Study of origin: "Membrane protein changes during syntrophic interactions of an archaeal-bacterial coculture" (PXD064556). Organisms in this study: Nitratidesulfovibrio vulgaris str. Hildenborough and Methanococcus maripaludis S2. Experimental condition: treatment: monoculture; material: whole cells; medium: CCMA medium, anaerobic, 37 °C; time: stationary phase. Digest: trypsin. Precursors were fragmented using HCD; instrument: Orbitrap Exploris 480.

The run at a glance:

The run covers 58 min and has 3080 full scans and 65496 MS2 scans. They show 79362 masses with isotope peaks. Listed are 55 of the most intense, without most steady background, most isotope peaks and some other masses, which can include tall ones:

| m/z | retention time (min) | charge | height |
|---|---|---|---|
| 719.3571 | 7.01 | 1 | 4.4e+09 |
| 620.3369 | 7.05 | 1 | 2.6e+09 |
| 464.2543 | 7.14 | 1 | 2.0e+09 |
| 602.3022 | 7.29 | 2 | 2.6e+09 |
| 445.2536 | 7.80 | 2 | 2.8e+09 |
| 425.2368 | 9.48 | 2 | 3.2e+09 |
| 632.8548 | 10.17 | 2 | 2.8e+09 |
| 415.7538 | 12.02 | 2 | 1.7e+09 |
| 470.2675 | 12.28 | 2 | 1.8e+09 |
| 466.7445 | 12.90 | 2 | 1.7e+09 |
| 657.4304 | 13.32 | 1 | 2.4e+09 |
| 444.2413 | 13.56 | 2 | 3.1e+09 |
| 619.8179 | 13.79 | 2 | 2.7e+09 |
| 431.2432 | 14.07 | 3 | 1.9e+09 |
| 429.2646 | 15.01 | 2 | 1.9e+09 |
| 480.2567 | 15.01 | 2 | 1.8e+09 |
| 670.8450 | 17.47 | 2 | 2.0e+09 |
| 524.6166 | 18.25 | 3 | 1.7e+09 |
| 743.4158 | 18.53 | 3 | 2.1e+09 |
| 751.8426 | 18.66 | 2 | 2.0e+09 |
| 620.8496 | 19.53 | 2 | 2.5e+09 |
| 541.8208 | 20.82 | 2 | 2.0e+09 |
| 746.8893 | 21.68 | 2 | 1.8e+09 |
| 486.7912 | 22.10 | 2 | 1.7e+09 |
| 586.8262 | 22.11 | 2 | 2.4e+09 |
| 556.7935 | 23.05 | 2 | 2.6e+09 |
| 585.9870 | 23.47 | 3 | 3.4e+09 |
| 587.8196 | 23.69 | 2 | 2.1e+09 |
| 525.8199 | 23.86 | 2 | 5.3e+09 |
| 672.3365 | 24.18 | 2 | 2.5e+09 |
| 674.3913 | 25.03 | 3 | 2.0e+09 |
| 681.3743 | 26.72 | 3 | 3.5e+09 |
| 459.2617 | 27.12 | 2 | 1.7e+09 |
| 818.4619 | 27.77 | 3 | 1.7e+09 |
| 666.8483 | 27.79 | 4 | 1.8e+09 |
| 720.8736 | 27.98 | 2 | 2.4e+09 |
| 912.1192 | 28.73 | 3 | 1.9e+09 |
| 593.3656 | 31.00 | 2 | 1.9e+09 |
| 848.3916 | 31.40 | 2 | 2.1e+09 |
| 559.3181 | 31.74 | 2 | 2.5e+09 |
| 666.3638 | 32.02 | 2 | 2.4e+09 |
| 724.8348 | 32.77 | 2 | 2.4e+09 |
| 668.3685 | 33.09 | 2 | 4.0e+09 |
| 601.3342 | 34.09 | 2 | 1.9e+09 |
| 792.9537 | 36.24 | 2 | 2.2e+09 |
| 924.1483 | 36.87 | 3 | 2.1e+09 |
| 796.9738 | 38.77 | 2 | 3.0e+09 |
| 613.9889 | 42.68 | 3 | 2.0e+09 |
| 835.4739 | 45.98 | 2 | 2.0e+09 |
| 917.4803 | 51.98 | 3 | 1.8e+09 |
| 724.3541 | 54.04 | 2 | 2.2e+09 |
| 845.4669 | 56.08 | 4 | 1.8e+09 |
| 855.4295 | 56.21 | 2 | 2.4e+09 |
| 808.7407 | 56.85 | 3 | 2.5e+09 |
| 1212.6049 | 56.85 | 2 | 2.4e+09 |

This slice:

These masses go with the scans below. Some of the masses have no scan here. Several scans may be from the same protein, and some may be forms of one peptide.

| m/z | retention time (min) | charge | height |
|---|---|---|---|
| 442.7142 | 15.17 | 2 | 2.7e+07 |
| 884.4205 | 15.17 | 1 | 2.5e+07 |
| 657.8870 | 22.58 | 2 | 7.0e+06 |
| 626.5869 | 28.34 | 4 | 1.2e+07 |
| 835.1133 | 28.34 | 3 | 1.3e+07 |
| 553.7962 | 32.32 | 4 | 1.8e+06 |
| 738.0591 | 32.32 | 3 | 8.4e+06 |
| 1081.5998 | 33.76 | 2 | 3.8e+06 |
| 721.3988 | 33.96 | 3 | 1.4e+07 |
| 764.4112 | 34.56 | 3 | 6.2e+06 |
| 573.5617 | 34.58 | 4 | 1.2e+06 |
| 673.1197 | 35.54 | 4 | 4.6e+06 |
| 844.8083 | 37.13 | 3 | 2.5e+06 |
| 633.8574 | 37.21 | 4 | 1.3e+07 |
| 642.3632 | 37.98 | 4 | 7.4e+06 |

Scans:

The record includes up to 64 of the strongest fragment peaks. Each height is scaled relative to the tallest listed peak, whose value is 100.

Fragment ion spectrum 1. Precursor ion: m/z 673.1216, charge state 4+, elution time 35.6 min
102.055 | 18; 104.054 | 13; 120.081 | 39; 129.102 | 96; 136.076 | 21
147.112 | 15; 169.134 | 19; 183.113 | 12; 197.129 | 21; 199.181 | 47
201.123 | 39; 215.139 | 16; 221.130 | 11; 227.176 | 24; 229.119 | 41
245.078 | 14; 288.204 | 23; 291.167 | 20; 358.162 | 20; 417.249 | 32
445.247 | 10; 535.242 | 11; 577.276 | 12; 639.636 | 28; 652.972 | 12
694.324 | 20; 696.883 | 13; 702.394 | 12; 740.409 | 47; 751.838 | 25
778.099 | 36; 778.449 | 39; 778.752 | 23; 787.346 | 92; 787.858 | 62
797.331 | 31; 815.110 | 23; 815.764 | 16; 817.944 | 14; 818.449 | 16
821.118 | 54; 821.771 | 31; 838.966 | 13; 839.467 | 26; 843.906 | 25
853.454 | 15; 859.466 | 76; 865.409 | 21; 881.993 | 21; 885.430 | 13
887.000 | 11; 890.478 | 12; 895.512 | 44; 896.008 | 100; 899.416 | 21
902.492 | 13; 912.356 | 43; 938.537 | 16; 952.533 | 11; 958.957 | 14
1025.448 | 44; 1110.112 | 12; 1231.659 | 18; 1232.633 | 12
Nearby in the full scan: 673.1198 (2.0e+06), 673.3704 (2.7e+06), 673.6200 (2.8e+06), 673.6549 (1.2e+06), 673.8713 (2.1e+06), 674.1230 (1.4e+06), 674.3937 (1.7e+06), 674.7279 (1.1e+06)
Assignments:
288.20 → y2
417.25 → y3
696.88 → y11++
817.94 → y13++
881.99 → y14++
938.54 → y15++
702.39 → y17+++
1110.11 → y18++
740.41 → y18+++
778.10 → y19+++
821.12 → y20+++
859.47 → y21+++
229.12 → b2
358.16 → b3
201.12 → a2
535.24 → int. ELYE
102.06 → immonium E
136.08 → immonium Y
818.45 → y13++ isotope
ID: LDEINTQIKELYENAKELKEIR
How sure: 99%

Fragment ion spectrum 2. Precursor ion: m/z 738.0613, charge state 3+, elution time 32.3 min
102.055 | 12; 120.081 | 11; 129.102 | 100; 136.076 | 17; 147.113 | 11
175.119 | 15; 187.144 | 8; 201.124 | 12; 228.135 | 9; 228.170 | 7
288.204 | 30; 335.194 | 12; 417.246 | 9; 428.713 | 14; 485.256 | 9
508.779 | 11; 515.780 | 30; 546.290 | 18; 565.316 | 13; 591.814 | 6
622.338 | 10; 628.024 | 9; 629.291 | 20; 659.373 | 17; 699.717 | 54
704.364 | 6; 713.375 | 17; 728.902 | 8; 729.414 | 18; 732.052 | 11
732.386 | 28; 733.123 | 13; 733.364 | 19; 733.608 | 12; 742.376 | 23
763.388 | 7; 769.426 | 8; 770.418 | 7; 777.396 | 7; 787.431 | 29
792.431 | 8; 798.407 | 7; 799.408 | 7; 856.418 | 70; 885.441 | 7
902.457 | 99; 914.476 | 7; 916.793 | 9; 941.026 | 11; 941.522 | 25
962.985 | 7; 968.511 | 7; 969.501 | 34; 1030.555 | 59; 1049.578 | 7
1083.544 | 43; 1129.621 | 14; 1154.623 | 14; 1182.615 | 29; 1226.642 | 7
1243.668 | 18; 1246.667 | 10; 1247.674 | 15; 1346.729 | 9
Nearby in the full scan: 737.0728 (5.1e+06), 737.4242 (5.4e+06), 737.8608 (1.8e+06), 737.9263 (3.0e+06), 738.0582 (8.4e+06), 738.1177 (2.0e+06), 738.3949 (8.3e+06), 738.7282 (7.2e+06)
Assignments:
175.12 → y1
288.20 → y2
417.25 → y3
546.29 → y4
659.37 → y5
787.43 → y6
902.46 → y7
1030.56 → y8
515.78 → y8++
1129.62 → y9
565.32 → y9++
1243.67 → y10
622.34 → y10++
914.48 → y15++
699.72 → y17+++
629.29 → b5
742.38 → b6
856.42 → b7
428.71 → b7++
969.50 → b8
485.26 → b8++
1083.54 → b9
1182.62 → b10
591.81 → b10++
713.38 → b12++
777.40 → b13++
962.99 → b16++
769.43 → y6-H2O
885.44 → y7-NH3
1226.64 → y10-NH3
704.36 → b12-H2O++
201.12 → a2
1154.62 → a10
732.05 → parent-H2O+++
732.39 → parent-NH3+++
228.14 → int. IN
228.17 → int. VK
102.06 → immonium E
ID: DLREDININVKDQIEEIR
How sure: 99%

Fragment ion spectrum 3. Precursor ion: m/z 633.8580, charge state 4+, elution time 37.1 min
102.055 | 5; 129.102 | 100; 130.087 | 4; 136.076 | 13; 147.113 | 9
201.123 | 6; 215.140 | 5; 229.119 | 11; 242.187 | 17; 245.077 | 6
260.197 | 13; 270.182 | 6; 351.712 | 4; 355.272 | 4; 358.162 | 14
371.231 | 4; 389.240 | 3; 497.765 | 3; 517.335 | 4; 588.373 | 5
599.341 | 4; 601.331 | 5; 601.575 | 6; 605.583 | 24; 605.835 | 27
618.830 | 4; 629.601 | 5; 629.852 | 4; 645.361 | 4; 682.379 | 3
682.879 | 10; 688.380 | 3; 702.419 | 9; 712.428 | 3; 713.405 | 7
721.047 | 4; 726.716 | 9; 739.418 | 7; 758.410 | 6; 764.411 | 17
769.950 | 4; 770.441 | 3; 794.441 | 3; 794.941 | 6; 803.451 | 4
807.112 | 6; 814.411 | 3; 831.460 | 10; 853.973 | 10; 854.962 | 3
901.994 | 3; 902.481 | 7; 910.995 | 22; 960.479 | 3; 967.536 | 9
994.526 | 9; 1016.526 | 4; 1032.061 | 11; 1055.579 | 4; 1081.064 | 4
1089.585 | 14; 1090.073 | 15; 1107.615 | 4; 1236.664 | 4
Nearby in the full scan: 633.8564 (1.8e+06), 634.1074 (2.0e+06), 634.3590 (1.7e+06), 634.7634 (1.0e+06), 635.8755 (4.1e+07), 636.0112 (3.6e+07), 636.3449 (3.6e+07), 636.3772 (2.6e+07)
Assignments:
147.11 → y1
260.20 → y2
389.24 → y3
517.34 → y4
588.37 → y5
702.42 → y6
351.71 → y6++
831.46 → y7
994.53 → y8
497.77 → y8++
1107.62 → y9
1236.66 → y10
618.83 → y10++
682.88 → y11++
739.42 → y12++
803.45 → y13++
853.97 → y14++
911.00 → y15++
967.54 → y16++
645.36 → y16+++
1032.06 → y17++
688.38 → y17+++
1089.59 → y18++
726.72 → y18+++
764.41 → y19+++
807.11 → y20+++
605.58 → y20++++
242.19 → b2
355.27 → b3
599.34 → b5
712.43 → b6
1055.58 → b9
713.41 → b12++
769.95 → b13++
758.41 → b19+++
129.10 → y1-H2O
130.09 → y1-NH3
371.23 → y3-H2O
794.44 → y13-H2O++
794.94 → y13-NH3++
901.99 → y15-H2O++
902.48 → y15-NH3++
1081.06 → y18-NH3++
629.60 → parent-NH3++++
201.12 → int. LD-CO
229.12 → int. LD
245.08 → int. DE
358.16 → int. LDE
102.06 → immonium E
136.08 → immonium Y
605.84 → y20++++ isotope
629.85 → parent-NH3++++ isotope
ID: IKLDEINTQIKELYENAKELK
How sure: 99%

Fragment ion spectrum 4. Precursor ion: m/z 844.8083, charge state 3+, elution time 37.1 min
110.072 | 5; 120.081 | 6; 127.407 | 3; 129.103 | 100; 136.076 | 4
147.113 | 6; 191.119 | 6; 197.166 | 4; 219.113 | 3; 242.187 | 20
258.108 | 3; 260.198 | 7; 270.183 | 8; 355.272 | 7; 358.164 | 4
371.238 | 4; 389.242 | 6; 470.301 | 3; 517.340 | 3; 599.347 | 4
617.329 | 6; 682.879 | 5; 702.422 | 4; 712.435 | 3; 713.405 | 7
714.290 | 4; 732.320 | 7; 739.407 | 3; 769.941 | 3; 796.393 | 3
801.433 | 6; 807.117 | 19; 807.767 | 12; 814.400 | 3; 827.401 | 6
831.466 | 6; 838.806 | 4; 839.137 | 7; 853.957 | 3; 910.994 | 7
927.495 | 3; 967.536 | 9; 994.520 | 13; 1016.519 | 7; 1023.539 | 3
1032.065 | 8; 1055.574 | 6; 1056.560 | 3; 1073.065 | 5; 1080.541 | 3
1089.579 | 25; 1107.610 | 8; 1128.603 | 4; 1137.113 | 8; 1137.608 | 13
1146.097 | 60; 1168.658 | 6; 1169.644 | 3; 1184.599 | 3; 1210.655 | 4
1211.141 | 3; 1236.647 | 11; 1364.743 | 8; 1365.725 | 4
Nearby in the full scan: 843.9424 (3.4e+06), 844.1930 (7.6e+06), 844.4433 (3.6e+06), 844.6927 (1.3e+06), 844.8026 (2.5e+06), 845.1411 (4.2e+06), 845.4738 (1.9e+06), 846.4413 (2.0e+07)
The same neutral mass as scan 3, in a different charge state and at about the same time. The peaks in common include scan 3's y10, y11++, y12++, y14++, y15++, y16++, y17++ and y18++.
Assignments:
147.11 → y1
260.20 → y2
389.24 → y3
517.34 → y4
702.42 → y6
831.47 → y7
994.52 → y8
1107.61 → y9
1236.65 → y10
1364.74 → y11
682.88 → y11++
739.41 → y12++
853.96 → y14++
910.99 → y15++
967.54 → y16++
1032.07 → y17++
1089.58 → y18++
1146.10 → y19++
242.19 → b2
355.27 → b3
470.30 → b4
599.35 → b5
712.44 → b6
1055.57 → b9
1168.66 → b10
713.41 → b12++
769.94 → b13++
1137.11 → b19++
129.10 → y1-H2O
1023.54 → y17-NH3++
1137.61 → y19-NH3++
1128.60 → b19-NH3++
838.81 → parent-H2O+++
839.14 → parent-NH3+++
358.16 → int. LDE
136.08 → immonium Y
ID: IKLDEINTQIKELYENAKELK
How sure: 99%

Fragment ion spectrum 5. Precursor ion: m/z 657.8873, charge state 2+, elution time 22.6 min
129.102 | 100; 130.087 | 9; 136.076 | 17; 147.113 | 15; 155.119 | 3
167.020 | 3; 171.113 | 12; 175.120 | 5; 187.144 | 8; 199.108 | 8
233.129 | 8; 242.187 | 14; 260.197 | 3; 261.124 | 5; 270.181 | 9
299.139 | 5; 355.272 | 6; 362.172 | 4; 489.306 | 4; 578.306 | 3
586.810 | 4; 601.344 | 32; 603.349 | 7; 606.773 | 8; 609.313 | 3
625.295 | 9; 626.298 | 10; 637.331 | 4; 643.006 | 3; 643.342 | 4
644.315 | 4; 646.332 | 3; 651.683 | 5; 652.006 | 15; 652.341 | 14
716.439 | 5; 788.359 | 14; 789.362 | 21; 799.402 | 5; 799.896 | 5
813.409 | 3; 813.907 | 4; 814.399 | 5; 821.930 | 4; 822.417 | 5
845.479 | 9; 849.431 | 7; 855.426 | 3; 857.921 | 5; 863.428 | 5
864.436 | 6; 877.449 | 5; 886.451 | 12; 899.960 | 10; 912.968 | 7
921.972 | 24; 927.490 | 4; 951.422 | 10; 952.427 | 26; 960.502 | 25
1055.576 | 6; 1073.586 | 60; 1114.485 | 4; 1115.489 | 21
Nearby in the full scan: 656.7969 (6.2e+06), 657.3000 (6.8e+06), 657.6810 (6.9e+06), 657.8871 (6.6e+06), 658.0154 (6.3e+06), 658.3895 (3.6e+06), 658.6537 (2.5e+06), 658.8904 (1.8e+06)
Relative to scan 3, this peptide measures about 1217.64 Da lighter. Shared peaks include that scan's b2, b3, b9, y1 and y2.
Assignments:
147.11 → y1
260.20 → y2
489.31 → y4
603.35 → y5
716.44 → y6
845.48 → y7
960.50 → y8
1073.59 → y9
601.34 → y10++
242.19 → b2
355.27 → b3
1055.58 → b9
129.10 → y1-H2O
130.09 → y1-NH3
ID: IKLDEINTQIK
How sure: 99%
Looks chimeric with: TPYYYSAYER (2+, m/z 656.80): y1 175.12, b2 199.11, b3 362.17, y5 625.30, y6 788.36, y7 951.42, y8 1114.49

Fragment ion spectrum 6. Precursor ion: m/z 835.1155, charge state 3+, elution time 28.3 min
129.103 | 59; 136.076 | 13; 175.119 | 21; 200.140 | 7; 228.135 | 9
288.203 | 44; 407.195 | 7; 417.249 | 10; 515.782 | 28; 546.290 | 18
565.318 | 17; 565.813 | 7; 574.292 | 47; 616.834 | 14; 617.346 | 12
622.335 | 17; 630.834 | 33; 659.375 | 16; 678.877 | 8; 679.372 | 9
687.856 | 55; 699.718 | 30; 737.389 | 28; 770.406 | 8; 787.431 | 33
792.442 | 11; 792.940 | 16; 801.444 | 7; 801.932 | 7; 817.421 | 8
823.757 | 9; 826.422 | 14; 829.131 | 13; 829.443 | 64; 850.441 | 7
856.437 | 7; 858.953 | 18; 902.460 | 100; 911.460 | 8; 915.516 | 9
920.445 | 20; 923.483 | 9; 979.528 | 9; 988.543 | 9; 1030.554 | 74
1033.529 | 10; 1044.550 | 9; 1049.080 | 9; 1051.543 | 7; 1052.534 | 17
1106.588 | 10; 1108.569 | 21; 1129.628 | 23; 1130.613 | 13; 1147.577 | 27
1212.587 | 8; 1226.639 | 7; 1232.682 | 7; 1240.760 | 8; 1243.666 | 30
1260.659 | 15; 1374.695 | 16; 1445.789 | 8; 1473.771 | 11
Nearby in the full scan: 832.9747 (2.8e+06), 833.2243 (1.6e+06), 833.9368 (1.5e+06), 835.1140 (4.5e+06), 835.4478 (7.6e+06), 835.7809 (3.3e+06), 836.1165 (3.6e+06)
Against scan 2, this peptide measures about 291.16 Da heavier. Shared peaks include scan 2's y7, y8, y8++, y9, y9++, y10, y10++ and y17+++. Shifted by that mass, divided by the ion's charge: that scan's b5 to 920.45 (b7 here), b6 to 1033.53 (b8 here), b7 to 1147.58 (b9 here), b7++ to 574.29 (b9++ here), b8 to 1260.66 (b10 here).
Assignments:
175.12 → y1
288.20 → y2
417.25 → y3
546.29 → y4
659.38 → y5
787.43 → y6
902.46 → y7
1030.55 → y8
515.78 → y8++
1129.63 → y9
565.32 → y9++
1243.67 → y10
622.34 → y10++
678.88 → y11++
792.44 → y13++
1049.08 → y17++
699.72 → y17+++
1106.59 → y18++
407.20 → b3
920.45 → b7
1033.53 → b8
1147.58 → b9
574.29 → b9++
1260.66 → b10
630.83 → b10++
1374.70 → b11
687.86 → b11++
1473.77 → b12
737.39 → b12++
801.44 → b13++
858.95 → b14++
979.53 → b16++
1108.57 → b18++
770.41 → y6-NH3
1226.64 → y10-NH3
850.44 → b14-NH3++
829.44 → parent-NH3+++
200.14 → int. IN-CO
228.14 → int. IN
136.08 → immonium Y
792.94 → y13++ isotope
ID: YKDLREDININVKDQIEEIR
How sure: 95%

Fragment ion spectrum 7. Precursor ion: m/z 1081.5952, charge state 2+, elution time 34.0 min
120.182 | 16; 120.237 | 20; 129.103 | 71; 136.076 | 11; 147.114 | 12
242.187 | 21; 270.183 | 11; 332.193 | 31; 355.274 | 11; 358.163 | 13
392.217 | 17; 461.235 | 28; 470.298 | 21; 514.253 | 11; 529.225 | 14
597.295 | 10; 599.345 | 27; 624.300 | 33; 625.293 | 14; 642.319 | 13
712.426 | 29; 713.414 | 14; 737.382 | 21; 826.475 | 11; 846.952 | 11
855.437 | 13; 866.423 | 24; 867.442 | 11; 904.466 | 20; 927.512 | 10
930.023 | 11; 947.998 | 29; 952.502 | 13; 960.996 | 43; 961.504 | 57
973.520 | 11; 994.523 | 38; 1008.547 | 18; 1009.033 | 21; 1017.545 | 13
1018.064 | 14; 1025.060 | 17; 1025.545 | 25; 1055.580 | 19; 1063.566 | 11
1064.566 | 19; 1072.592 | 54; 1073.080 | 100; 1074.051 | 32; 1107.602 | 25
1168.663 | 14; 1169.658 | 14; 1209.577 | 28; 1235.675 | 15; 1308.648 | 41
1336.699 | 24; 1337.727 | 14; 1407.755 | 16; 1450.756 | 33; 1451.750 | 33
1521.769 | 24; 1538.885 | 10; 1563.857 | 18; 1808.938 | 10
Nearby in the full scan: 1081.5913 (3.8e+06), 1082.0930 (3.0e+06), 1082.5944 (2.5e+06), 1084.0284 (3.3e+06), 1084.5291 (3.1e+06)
Compared with scan 3, the neutral mass is about 370.23 Da lighter. The peaks in common include that scan's b2, b3, b5, b6, b9, b12++ and y1. Moved by the same mass: scan 3's y6 to 332.19 (y3 here), y7 to 461.24 (y4 here), y8 to 624.30 (y5 here), y9 to 737.38 (y6 here), y10 to 866.42 (y7 here).
Assignments:
147.11 → y1
332.19 → y3
461.24 → y4
624.30 → y5
737.38 → y6
866.42 → y7
994.52 → y8
1107.60 → y9
1235.68 → y10
1336.70 → y11
1450.76 → y12
1563.86 → y13
846.95 → y14++
904.47 → y15++
961.00 → y16++
1025.06 → y17++
242.19 → b2
355.27 → b3
470.30 → b4
599.35 → b5
712.43 → b6
826.48 → b7
927.51 → b8
1055.58 → b9
1168.66 → b10
713.41 → b12++
1538.89 → b13
1008.55 → b17++
129.10 → y1-H2O
952.50 → y16-NH3++
1072.59 → parent-H2O++
1073.08 → parent-NH3++
358.16 → int. LDE
136.08 → immonium Y
961.50 → y16++ isotope
1169.66 → b10 isotope
1451.75 → y12 isotope
ID: IKLDEINTQIKELYENAK
How sure: 99%

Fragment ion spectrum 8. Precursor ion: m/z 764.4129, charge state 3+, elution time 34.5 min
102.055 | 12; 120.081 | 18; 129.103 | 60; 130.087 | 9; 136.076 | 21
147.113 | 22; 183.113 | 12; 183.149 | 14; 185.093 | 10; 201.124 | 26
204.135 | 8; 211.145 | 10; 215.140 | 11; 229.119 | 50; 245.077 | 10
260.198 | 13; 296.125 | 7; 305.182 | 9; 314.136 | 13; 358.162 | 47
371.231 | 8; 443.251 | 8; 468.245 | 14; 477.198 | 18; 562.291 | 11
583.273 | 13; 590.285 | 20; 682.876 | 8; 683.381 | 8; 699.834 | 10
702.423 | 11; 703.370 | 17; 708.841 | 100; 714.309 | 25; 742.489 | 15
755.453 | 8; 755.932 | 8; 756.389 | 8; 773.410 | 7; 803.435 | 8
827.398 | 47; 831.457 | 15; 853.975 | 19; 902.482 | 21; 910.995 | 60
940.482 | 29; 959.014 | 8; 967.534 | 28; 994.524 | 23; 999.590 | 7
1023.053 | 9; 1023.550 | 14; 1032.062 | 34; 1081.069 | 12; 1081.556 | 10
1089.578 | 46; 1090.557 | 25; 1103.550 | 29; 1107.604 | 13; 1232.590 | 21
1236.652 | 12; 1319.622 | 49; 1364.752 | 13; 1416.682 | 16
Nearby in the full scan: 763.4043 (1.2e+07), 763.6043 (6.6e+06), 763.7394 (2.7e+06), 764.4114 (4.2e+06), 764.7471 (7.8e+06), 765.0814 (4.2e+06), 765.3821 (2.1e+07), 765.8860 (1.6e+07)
Compared with scan 3, the neutral mass is about 241.19 Da lighter. Recurring here: that scan's y9, y10, y11++, y14++, y15++, y16++, y17++ and y18++. Shifted by that mass: scan 3's b5 to 358.16 (b3 here).
Assignments:
147.11 → y1
260.20 → y2
702.42 → y6
831.46 → y7
994.52 → y8
1107.60 → y9
1236.65 → y10
1364.75 → y11
682.88 → y11++
853.98 → y14++
911.00 → y15++
967.53 → y16++
1032.06 → y17++
1089.58 → y18++
229.12 → b2
358.16 → b3
129.10 → y1-H2O
130.09 → y1-NH3
371.23 → y3-H2O
902.48 → y15-NH3++
959.01 → y16-NH3++
1023.05 → y17-H2O++
1023.55 → y17-NH3++
1081.07 → y18-NH3++
201.12 → a2
245.08 → int. DE
102.06 → immonium E
136.08 → immonium Y
683.38 → y11++ isotope
ID: LDEINTQIKELYENAKELK
How sure: 99%
Looks chimeric with: IPSEYILMDYTGK (2+, m/z 765.38): y2 204.14, b2 211.15, y3 305.18, y4 468.25, y5 583.27, b5 590.29, b6 703.37, y7 827.40, y8 940.48, y9 1103.55, y10 1232.59, y11 1319.62, y12 1416.68

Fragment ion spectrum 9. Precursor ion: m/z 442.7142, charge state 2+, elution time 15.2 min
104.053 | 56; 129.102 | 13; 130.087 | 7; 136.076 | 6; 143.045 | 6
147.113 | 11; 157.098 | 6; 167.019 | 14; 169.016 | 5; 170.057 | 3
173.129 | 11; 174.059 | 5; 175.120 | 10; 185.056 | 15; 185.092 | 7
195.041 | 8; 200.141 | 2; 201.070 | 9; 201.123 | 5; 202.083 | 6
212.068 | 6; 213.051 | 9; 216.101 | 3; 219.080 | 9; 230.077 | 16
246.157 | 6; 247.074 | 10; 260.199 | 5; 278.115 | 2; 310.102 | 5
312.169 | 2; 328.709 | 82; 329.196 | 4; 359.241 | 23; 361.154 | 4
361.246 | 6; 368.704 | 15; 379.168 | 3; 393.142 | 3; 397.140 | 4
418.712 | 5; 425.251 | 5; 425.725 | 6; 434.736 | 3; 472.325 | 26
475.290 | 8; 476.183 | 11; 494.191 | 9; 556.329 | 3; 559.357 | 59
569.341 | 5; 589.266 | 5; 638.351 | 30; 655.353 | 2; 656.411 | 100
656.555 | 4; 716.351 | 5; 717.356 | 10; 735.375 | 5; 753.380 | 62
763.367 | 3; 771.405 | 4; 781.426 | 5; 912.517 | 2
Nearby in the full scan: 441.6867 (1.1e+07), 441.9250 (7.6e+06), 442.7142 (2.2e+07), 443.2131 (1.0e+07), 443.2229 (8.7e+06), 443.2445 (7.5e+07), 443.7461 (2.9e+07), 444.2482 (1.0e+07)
Assignments:
147.11 → y1
260.20 → y2
361.25 → y3
475.29 → y4
638.35 → y5
753.38 → y6
247.07 → b2
129.10 → y1-H2O
130.09 → y1-NH3
735.38 → y6-H2O
219.08 → a2
393.14 → int. DYN
494.19 → int. DYNT
104.05 → immonium M
136.08 → immonium Y
ID: MDYNTIK
How sure: 99%

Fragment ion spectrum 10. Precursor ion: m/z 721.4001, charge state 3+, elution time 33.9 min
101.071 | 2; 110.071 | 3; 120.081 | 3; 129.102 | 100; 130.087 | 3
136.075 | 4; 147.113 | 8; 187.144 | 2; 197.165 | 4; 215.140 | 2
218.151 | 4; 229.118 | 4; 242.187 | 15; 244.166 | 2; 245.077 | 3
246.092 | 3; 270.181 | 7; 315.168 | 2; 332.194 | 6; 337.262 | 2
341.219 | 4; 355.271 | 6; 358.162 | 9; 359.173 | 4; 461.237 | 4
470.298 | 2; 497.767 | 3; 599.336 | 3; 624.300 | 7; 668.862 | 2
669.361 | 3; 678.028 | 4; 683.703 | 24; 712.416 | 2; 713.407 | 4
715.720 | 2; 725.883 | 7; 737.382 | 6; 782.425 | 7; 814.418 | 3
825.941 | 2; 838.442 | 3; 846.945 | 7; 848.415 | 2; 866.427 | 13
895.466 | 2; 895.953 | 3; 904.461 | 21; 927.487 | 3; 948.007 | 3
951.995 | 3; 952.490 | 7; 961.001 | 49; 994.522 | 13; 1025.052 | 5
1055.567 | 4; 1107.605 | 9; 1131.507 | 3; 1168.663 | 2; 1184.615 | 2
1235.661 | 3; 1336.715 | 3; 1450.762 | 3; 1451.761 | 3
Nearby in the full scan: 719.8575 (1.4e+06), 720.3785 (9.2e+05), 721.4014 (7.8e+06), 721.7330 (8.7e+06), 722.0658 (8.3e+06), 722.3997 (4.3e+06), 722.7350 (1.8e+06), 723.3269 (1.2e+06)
The same neutral mass as scan 7, in a different charge state and at about the same time. Recurring here: scan 7's y9, y10, y11, y12, y14++, y15++, y16++ and y17++.
Assignments:
147.11 → y1
218.15 → y2
332.19 → y3
461.24 → y4
624.30 → y5
737.38 → y6
866.43 → y7
994.52 → y8
497.77 → y8++
1107.61 → y9
1235.66 → y10
1336.72 → y11
668.86 → y11++
1450.76 → y12
725.88 → y12++
782.43 → y13++
846.95 → y14++
904.46 → y15++
961.00 → y16++
1025.05 → y17++
683.70 → y17+++
242.19 → b2
355.27 → b3
470.30 → b4
599.34 → b5
1055.57 → b9
1168.66 → b10
713.41 → b12++
129.10 → y1-H2O
130.09 → y1-NH3
315.17 → y3-NH3
848.42 → y7-H2O
895.95 → y15-NH3++
952.00 → y16-H2O++
952.49 → y16-NH3++
337.26 → b3-H2O
715.72 → parent-NH3+++
229.12 → int. LD
245.08 → int. DE
358.16 → int. LDE
101.07 → immonium Q
136.08 → immonium Y
669.36 → y11++ isotope
1451.76 → y12 isotope
ID: IKLDEINTQIKELYENAK
How sure: 99%

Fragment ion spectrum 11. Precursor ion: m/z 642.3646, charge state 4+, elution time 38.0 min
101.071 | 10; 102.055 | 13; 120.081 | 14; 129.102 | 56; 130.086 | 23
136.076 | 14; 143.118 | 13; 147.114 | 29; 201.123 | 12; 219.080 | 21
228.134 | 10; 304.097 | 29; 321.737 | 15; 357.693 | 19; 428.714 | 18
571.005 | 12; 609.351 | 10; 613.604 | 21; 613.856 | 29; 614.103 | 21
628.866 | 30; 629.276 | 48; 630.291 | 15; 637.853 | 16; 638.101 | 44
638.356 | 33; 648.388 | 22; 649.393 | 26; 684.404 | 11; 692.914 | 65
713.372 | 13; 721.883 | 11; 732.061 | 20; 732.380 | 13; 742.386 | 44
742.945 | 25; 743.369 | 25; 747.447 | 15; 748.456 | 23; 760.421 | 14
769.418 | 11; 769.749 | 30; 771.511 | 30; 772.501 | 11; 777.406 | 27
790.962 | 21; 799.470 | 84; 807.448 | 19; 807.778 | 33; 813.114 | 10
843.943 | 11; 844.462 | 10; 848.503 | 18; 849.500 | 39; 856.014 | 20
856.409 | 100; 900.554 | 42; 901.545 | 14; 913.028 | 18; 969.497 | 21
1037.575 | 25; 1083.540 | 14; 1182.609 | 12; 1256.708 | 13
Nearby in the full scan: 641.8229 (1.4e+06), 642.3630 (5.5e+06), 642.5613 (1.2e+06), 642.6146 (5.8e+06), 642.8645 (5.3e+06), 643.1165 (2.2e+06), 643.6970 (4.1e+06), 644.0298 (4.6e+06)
Against scan 2, this peptide measures about 354.27 Da heavier. Shared peaks include that scan's b6, b7, b7++, b8, b9, b10, b12++ and b13++. Moved by the same mass, divided by the ion's charge: scan 2's y3 to 771.51 (y6 here), y4 to 900.55 (y7 here), y7 to 1256.71 (y10 here), y8++ to 692.91 (y11++ here), y10++ to 799.47 (y13++ here).
Assignments:
147.11 → y1
321.74 → y5++
771.51 → y6
900.55 → y7
1256.71 → y10
628.87 → y10++
692.91 → y11++
799.47 → y13++
856.01 → y14++
571.01 → y14+++
913.03 → y15++
613.60 → y20++++
742.39 → b6
856.41 → b7
428.71 → b7++
969.50 → b8
1083.54 → b9
1182.61 → b10
713.37 → b12++
777.41 → b13++
732.06 → b18+++
769.75 → b19+++
807.45 → b20+++
129.10 → y1-H2O
130.09 → y1-NH3
684.40 → y11-NH3++
790.96 → y13-NH3++
201.12 → a2
637.85 → parent-H2O++++
638.10 → parent-NH3++++
228.13 → int. IN
101.07 → immonium Q
102.06 → immonium E
613.86 → y20++++ isotope
614.10 → y20++++ 2nd isotope
638.36 → parent-NH3++++ isotope
807.78 → b20+++ isotope
ID: DLREDININVKDQIEEIRLLK
How sure: 99%

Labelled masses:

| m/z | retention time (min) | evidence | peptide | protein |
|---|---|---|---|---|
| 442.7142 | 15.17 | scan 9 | MDYNTIK | Phosphoserine phosphatase (Q6LZT1) |
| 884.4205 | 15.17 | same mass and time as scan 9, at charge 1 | MDYNTIK | Phosphoserine phosphatase (Q6LZT1) |
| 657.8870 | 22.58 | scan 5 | IKLDEINTQIK | Phosphoserine phosphatase (Q6LZT1) |
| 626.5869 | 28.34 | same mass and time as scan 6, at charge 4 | YKDLREDININVKDQIEEIR | Phosphoserine phosphatase (Q6LZT1) |
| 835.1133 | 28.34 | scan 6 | YKDLREDININVKDQIEEIR | Phosphoserine phosphatase (Q6LZT1) |
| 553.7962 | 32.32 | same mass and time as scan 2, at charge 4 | DLREDININVKDQIEEIR | Phosphoserine phosphatase (Q6LZT1) |
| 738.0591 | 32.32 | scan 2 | DLREDININVKDQIEEIR | Phosphoserine phosphatase (Q6LZT1) |
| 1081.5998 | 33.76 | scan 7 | IKLDEINTQIKELYENAK | Phosphoserine phosphatase (Q6LZT1) |
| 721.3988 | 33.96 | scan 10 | IKLDEINTQIKELYENAK | Phosphoserine phosphatase (Q6LZT1) |
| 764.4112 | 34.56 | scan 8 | LDEINTQIKELYENAKELK | Phosphoserine phosphatase (Q6LZT1) |
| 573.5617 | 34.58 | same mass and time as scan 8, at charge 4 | LDEINTQIKELYENAKELK | Phosphoserine phosphatase (Q6LZT1) |
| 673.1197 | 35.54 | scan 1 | LDEINTQIKELYENAKELKEIR | Phosphoserine phosphatase (Q6LZT1) |
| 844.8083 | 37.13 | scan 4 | IKLDEINTQIKELYENAKELK | Phosphoserine phosphatase (Q6LZT1) |
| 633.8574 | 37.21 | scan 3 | IKLDEINTQIKELYENAKELK | Phosphoserine phosphatase (Q6LZT1) |
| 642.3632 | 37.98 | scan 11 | DLREDININVKDQIEEIRLLK | Phosphoserine phosphatase (Q6LZT1) |

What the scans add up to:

- Scans 1, 2, 3, 4, 5, 6, 7, 8, 9, 10 and 11: 9 peptides of Phosphoserine phosphatase (MMP0542, Q6LZT1). These scans cover residues 10-40 and 50-72 of its 209 residues.